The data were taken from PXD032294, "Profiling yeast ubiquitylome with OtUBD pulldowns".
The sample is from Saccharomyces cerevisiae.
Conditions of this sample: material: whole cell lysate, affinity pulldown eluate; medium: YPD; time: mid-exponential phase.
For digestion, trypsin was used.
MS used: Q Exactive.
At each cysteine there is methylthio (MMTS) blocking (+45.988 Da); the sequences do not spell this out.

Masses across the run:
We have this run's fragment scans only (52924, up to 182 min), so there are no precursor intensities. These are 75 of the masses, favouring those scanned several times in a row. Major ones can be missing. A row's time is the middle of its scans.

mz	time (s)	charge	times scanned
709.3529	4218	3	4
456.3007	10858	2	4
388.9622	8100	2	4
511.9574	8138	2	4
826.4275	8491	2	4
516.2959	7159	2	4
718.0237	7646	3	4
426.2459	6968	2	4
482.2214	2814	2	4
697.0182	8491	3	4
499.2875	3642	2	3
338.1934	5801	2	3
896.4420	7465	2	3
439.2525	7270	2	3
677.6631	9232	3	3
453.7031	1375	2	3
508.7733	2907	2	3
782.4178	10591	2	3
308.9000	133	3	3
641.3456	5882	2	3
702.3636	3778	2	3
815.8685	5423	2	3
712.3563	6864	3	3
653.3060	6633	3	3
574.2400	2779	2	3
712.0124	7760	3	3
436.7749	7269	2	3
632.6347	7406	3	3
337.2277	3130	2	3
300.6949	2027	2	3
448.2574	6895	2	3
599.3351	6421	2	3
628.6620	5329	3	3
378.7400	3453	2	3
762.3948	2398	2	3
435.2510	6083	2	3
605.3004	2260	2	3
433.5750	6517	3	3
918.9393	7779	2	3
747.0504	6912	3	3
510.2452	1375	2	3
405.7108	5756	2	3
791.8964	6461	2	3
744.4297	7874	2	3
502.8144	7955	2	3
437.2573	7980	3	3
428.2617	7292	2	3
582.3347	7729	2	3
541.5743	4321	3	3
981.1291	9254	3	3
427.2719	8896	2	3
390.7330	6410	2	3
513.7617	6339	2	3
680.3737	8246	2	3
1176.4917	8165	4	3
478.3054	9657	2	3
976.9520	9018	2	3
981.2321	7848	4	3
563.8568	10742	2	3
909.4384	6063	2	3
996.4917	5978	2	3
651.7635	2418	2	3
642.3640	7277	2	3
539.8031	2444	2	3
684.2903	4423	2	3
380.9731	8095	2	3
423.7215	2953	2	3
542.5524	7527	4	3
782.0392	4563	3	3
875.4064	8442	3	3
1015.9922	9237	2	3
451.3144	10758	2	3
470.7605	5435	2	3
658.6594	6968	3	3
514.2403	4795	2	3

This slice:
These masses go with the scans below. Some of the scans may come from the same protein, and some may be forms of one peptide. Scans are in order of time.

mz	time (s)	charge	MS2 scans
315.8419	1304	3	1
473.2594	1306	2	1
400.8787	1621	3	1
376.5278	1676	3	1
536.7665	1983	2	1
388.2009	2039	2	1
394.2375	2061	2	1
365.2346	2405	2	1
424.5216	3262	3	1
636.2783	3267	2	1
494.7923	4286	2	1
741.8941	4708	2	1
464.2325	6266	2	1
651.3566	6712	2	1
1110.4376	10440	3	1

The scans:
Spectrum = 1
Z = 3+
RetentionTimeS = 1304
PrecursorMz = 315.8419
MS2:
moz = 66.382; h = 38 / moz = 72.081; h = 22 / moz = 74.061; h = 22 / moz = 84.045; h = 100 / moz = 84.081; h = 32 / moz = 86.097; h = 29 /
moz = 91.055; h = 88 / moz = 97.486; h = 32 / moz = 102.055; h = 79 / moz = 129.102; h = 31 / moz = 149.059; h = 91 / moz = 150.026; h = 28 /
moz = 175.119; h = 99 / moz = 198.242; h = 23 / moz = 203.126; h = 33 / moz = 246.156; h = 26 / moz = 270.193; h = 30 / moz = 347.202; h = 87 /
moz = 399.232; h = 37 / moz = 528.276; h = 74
Proposed peptide: RLEEATAR
Estimated confidence: confident, 99%
Source protein: Adenylyl cyclase-associated protein (SRV2, P17555)
Fragment annotation: 74.061 immonium T | 84.045 immonium E-H2O | 86.097 immonium L/I | 102.055 immonium E | 175.119 y1 | 246.156 y2 | 270.193 b2 | 347.202 y3 | 399.232 b3 | 528.276 b4

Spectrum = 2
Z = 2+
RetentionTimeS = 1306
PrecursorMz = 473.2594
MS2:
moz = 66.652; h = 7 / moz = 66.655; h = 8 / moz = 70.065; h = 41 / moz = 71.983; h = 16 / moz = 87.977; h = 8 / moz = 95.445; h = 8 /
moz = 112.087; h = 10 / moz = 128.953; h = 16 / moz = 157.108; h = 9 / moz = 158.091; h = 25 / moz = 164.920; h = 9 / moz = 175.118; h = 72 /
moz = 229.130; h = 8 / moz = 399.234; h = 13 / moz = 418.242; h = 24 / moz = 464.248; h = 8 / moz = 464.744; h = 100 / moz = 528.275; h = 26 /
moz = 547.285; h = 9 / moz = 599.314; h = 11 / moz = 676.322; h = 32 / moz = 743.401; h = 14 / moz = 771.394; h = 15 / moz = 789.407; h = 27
The same neutral mass as scan 1, at another charge and at about the same time. The peaks in common include scan 1's b3, b4 and y1.
Proposed peptide: RLEEATAR
Estimated confidence: confident, 99%
Source protein: Adenylyl cyclase-associated protein (SRV2, P17555)
Fragment annotation: 112.087 immonium R-NH3 | 157.108 y1-H2O | 158.091 y1-NH3 | 175.118 y1 | 229.130 y2-NH3 | 399.234 b3 | 418.242 y4 | 464.248 prec-H2O++ | 464.744 prec-NH3++ | 528.275 b4 | 547.285 y5 | 599.314 b5 | 676.322 y6 | 743.401 a7 | 771.394 b7 | 789.407 y7

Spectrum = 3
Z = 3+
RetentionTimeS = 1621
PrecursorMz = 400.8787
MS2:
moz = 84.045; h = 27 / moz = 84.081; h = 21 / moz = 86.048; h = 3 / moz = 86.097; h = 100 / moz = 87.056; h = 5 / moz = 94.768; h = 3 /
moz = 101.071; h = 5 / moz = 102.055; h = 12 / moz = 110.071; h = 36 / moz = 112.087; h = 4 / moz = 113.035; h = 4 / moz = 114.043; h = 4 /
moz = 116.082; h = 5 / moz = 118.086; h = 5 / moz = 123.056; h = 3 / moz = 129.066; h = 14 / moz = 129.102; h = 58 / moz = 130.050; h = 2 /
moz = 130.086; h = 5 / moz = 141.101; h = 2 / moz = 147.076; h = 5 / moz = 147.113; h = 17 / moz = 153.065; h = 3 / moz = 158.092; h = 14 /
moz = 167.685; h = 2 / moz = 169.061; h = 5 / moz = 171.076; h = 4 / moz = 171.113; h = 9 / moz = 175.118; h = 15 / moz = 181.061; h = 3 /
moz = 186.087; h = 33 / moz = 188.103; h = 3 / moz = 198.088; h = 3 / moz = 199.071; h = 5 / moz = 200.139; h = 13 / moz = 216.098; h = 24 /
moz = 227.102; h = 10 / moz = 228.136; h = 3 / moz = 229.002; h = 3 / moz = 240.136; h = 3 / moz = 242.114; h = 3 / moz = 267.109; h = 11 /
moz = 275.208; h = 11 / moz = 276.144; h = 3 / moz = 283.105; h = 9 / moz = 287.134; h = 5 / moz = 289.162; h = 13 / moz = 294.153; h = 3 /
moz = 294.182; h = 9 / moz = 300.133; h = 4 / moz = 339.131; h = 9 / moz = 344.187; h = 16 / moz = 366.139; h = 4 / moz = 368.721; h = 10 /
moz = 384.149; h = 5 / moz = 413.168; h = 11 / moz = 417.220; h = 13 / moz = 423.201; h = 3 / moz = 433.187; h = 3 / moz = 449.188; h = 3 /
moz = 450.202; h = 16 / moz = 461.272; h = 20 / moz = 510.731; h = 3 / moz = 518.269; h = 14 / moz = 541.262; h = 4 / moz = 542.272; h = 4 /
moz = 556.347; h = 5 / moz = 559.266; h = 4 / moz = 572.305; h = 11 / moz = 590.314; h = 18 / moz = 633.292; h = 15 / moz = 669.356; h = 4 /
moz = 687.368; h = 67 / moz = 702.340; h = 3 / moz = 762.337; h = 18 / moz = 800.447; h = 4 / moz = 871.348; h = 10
Proposed peptide: TNANLPEGEKK
Estimated confidence: confident, 99%
Source protein: Threonine synthase (THR4, P16120)
Fragment annotation: 84.045 immonium E-H2O | 84.081 immonium K-NH3 | 86.097 immonium L/I | 87.056 immonium N | 102.055 immonium E | 129.102 y1-H2O | 130.086 y1-NH3 | 147.113 y1 | 188.103 a2 | 198.088 b2-H2O | 199.071 b2-NH3 | 216.098 b2 | 275.208 y2 | 287.134 b3 | 344.187 y6++ | 384.149 b4-NH3 | 413.168 int PEGE | 461.272 y4 | 541.262 int PEGEK | 572.305 y5-H2O | 590.314 y5 | 669.356 y6-H2O | 687.368 y6 | 800.447 y7

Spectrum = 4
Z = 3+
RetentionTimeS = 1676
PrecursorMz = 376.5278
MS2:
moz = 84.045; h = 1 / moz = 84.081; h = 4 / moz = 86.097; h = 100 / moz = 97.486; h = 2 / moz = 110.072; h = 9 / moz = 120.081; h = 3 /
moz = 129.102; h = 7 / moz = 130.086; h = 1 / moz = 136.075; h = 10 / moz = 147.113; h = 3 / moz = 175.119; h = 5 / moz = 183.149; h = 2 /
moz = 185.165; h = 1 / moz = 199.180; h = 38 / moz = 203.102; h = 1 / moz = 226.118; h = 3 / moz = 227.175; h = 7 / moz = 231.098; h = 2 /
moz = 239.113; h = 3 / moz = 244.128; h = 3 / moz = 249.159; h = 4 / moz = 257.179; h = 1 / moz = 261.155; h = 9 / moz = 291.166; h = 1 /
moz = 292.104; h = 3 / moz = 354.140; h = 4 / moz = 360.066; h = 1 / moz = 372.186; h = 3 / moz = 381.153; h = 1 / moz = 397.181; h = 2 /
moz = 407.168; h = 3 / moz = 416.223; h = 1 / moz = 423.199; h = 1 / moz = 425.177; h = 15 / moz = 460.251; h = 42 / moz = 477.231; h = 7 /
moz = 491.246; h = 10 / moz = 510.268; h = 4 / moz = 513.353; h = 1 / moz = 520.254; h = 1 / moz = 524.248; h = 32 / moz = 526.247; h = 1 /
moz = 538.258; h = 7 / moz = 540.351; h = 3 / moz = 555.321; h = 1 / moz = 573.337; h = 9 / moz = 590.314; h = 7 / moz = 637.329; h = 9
Proposed peptide: HTDAIVTENK
Estimated confidence: confident, 99%
Source protein: Gamma-glutamyl phosphate reductase (PRO2, P54885)
Fragment annotation: 84.045 immonium E-H2O | 84.081 immonium K-NH3 | 86.097 immonium L/I | 110.072 immonium H | 129.102 y1-H2O | 130.086 y1-NH3 | 147.113 y1 | 203.102 int TE-CO | 231.098 int TE | 239.113 b2 | 244.128 y2-NH3 | 261.155 y2 | 354.140 b3 | 372.186 y3-H2O | 397.181 a4 | 407.168 b4-H2O | 425.177 b4 | 491.246 y4 | 510.268 a5 | 520.254 b5-H2O | 538.258 b5 | 590.314 y5 | 637.329 b6

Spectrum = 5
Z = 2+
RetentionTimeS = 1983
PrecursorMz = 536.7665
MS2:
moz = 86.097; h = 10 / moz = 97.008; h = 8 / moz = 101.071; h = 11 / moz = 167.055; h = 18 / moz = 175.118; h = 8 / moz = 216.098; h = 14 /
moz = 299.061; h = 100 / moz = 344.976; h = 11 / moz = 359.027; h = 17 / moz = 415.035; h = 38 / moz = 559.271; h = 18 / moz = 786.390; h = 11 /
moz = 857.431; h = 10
Proposed peptide: TNANLPEGEK
Estimated confidence: probable, 90%
Source protein: Threonine synthase (THR4, P16120)
Fragment annotation: 86.097 immonium L/I | 216.098 b2 | 559.271 y5 | 786.390 y7 | 857.431 y8

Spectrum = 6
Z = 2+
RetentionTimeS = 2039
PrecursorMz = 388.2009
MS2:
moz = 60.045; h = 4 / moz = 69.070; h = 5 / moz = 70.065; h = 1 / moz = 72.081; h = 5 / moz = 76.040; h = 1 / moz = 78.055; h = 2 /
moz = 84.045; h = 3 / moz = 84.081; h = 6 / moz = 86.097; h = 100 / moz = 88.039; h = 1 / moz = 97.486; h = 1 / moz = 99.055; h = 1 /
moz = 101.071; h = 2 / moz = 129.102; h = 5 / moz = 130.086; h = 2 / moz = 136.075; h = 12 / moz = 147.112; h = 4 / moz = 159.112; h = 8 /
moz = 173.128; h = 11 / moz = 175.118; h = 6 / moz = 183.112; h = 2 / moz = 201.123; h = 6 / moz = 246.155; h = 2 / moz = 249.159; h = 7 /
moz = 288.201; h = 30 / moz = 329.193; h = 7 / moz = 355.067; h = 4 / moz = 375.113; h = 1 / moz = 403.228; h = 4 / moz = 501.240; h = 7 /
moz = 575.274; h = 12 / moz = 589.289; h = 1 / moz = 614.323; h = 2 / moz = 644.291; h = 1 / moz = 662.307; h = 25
Proposed peptide: ISGDDIR
Estimated confidence: confident, 98%
Source protein: T-complex protein 1 subunit alpha (TCP1, P12612)
Fragment annotation: 60.045 immonium S | 86.097 immonium L/I | 88.039 immonium D | 173.128 a2 | 175.118 y1 | 183.112 b2-H2O | 201.123 b2 | 288.201 y2 | 375.113 int SGDD | 403.228 y3 | 575.274 y5 | 644.291 y6-H2O | 662.307 y6

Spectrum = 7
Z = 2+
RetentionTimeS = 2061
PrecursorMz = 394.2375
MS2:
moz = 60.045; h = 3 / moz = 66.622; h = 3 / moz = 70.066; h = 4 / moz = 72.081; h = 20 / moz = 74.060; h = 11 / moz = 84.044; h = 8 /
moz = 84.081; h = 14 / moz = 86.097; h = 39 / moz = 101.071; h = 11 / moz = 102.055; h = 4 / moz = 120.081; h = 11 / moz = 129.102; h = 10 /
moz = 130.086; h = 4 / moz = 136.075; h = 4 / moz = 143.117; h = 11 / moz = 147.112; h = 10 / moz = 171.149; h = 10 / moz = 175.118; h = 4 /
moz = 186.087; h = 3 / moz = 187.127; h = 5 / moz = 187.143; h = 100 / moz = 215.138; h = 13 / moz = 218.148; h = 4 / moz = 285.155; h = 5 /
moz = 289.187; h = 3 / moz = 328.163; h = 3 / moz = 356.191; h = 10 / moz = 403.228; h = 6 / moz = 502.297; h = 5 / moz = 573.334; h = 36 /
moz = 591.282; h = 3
Proposed peptide: TLAVNAAK
Estimated confidence: confident, 99%
Source protein: T-complex protein 1 subunit alpha (TCP1, P12612)
Fragment annotation: 72.081 immonium V | 74.060 a1 | 84.081 immonium K-NH3 | 86.097 immonium L/I | 129.102 y1-H2O | 130.086 y1-NH3 | 147.112 y1 | 186.087 int NA | 187.143 a2 | 215.138 b2 | 218.148 y2 | 285.155 int AVN | 289.187 y3 | 356.191 int AVNA | 403.228 y4 | 502.297 y5 | 573.334 y6

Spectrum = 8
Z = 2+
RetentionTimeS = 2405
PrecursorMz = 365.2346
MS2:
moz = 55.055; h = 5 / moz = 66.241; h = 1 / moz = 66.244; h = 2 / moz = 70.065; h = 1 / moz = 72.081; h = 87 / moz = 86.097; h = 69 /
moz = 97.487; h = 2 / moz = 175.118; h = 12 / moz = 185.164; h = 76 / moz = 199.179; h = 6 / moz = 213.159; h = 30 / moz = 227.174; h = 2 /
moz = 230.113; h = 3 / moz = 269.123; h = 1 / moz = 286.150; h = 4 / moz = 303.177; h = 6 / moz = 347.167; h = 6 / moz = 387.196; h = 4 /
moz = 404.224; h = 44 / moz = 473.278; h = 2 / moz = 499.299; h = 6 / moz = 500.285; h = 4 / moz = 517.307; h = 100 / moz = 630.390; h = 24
Proposed peptide: VLALGTR
Estimated confidence: likely, 70%
Other contenders: VLLAGTR [unlikely, 20%]
Source protein: Spindle pole body component 110 (SPC110, P32380), if the peptide is right
Fragment annotation, taking the likeliest candidate: 72.081 immonium V | 86.097 immonium L/I | 175.118 y1 | 185.164 a2 | 213.159 b2 | 499.299 y5-H2O | 500.285 y5-NH3 | 517.307 y5 | 630.390 y6

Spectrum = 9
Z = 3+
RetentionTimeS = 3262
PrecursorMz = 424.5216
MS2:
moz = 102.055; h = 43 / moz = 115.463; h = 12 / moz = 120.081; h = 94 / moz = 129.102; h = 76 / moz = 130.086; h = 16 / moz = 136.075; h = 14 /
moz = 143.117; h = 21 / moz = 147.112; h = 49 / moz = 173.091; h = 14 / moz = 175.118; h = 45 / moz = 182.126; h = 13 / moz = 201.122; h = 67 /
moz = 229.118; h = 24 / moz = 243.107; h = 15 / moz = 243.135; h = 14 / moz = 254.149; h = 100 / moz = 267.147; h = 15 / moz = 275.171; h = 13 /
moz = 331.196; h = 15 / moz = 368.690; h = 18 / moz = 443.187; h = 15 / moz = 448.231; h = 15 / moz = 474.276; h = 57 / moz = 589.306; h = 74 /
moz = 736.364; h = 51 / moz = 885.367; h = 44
Proposed peptide: VEASCFDGNKR
Estimated confidence: confident, 99%
Source protein: Eukaryotic translation initiation factor 1A (TIF11, P38912)
Fragment annotation: 102.055 immonium E | 120.081 immonium F | 175.118 y1 | 201.122 a2 | 229.118 b2 | 368.690 y6++ | 443.187 y7++ | 474.276 y4 | 589.306 y5 | 736.364 y6 | 885.367 y7

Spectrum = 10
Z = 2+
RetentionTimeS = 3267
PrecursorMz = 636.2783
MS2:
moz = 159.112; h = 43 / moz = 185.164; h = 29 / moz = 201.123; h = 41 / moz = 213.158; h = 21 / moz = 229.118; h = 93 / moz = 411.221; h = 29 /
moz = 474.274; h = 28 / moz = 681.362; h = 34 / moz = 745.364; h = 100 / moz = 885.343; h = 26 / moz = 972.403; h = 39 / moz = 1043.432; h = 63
Proposed peptide: VEASCFDGNKR
Estimated confidence: probable, 90%
Source protein: Eukaryotic translation initiation factor 1A (TIF11, P38912)
Fragment annotation: 201.123 a2 | 229.118 b2 | 474.274 y4 | 972.403 y8 | 1043.432 y9

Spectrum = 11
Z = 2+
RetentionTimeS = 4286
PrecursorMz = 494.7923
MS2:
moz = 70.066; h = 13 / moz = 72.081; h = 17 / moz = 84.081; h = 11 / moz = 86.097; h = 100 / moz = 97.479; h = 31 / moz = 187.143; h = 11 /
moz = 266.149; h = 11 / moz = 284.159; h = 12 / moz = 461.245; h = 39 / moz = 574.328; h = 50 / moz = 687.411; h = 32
Proposed peptide: LSTILTANR
Estimated confidence: probable, 90%
Source protein: Uncharacterized protein YFR016C (YFR016C, P43597)
Fragment annotation: 86.097 immonium L/I | 284.159 b3-H2O | 461.245 y4 | 574.328 y5 | 687.411 y6

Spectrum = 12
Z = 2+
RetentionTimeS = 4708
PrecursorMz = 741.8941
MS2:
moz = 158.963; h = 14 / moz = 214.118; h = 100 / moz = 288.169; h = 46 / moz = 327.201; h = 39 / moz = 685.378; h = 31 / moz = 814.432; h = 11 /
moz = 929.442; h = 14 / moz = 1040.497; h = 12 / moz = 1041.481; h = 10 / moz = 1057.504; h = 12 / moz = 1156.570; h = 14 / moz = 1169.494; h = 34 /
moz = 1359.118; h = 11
Proposed peptide: VNIVQDEPVNVEK
Estimated confidence: confident, 99%
Source protein: Uncharacterized protein YFR016C (YFR016C, P43597)
Fragment annotation: 214.118 b2 | 327.201 b3 | 685.378 y6 | 814.432 y7 | 929.442 y8 | 1040.497 y9-NH3 | 1057.504 y9 | 1156.570 y10

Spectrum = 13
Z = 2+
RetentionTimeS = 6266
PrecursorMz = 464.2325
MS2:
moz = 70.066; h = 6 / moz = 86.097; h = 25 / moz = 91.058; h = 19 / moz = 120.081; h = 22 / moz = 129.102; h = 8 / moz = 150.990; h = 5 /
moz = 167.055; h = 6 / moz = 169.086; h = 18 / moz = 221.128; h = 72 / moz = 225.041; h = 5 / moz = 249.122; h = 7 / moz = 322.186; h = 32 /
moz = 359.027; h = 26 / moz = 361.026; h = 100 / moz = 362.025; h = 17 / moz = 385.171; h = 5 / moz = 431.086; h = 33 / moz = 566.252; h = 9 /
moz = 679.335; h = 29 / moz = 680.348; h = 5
Proposed peptide: TFLEDFR
Estimated confidence: probable, 95%
Source protein: Polyphosphatidylinositol phosphatase INP53 (INP53, Q12271)
Fragment annotation: 86.097 immonium L/I | 120.081 immonium F | 221.128 a2 | 249.122 b2 | 322.186 y2 | 566.252 y4 | 679.335 y5

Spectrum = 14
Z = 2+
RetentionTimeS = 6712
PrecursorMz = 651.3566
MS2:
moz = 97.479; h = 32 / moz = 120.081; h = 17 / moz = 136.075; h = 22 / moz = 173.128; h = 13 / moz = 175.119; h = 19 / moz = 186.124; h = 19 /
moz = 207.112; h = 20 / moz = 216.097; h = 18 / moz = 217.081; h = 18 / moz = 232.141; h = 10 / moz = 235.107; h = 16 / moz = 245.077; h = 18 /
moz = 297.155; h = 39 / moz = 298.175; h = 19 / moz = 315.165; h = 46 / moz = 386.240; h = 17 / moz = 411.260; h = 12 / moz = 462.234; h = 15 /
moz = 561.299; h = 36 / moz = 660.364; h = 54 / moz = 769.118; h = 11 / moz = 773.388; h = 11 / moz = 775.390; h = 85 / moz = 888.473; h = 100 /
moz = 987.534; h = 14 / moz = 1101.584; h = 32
Proposed peptide: VTNVLDVVTEGR
Estimated confidence: confident, 99%
Source protein: Protein LSM12 (LSM12, P38828)
Fragment annotation: 173.128 a2 | 175.119 y1 | 216.097 int TN | 232.141 y2 | 297.155 b3-H2O | 315.165 b3 | 462.234 y4 | 561.299 y5 | 660.364 y6 | 775.390 y7 | 888.473 y8 | 987.534 y9 | 1101.584 y10

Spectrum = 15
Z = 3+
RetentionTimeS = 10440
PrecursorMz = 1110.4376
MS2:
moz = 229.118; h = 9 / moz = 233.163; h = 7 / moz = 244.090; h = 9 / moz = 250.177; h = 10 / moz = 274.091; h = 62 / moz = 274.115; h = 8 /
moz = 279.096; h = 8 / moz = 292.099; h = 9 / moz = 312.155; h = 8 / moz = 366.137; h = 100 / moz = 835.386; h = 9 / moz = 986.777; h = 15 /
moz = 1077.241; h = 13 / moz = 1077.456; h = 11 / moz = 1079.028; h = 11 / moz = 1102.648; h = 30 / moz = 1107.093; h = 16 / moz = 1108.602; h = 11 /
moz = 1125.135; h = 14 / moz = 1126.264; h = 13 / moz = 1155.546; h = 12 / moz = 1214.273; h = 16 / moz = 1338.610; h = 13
Proposed peptide: unassigned

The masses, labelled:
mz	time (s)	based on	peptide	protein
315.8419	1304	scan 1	RLEEATAR	SRV2
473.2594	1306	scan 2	RLEEATAR	SRV2
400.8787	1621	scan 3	TNANLPEGEKK	THR4
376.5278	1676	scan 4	HTDAIVTENK	PRO2
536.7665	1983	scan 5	TNANLPEGEK	THR4
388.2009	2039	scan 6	ISGDDIR	TCP1
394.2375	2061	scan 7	TLAVNAAK	TCP1
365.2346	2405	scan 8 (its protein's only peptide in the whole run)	VLALGTR (uncertain)	SPC110, if the peptide is right (rests on one peptide)
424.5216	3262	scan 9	VEASCFDGNKR	TIF11
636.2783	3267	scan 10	VEASCFDGNKR	TIF11
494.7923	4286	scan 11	LSTILTANR	YFR016C
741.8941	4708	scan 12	VNIVQDEPVNVEK	YFR016C
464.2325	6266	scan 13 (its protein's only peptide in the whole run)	TFLEDFR	INP53 (rests on one peptide)
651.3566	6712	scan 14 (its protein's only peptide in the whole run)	VTNVLDVVTEGR	LSM12 (rests on one peptide)
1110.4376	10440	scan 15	unknown	-

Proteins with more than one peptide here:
- Scans 3 and 5: 2 peptides of Threonine synthase (THR4, P16120). These scans cover residues 142-152 of its 514 residues.
- Scans 6 and 7: 2 peptides of T-complex protein 1 subunit alpha (TCP1, P12612). These scans cover residues 20-26 and 461-468 of its 559 residues.
- Scans 11 and 12: 2 peptides of Uncharacterized protein YFR016C (YFR016C, P43597). These scans cover residues 239-251 and 1164-1172 of its 1233 residues.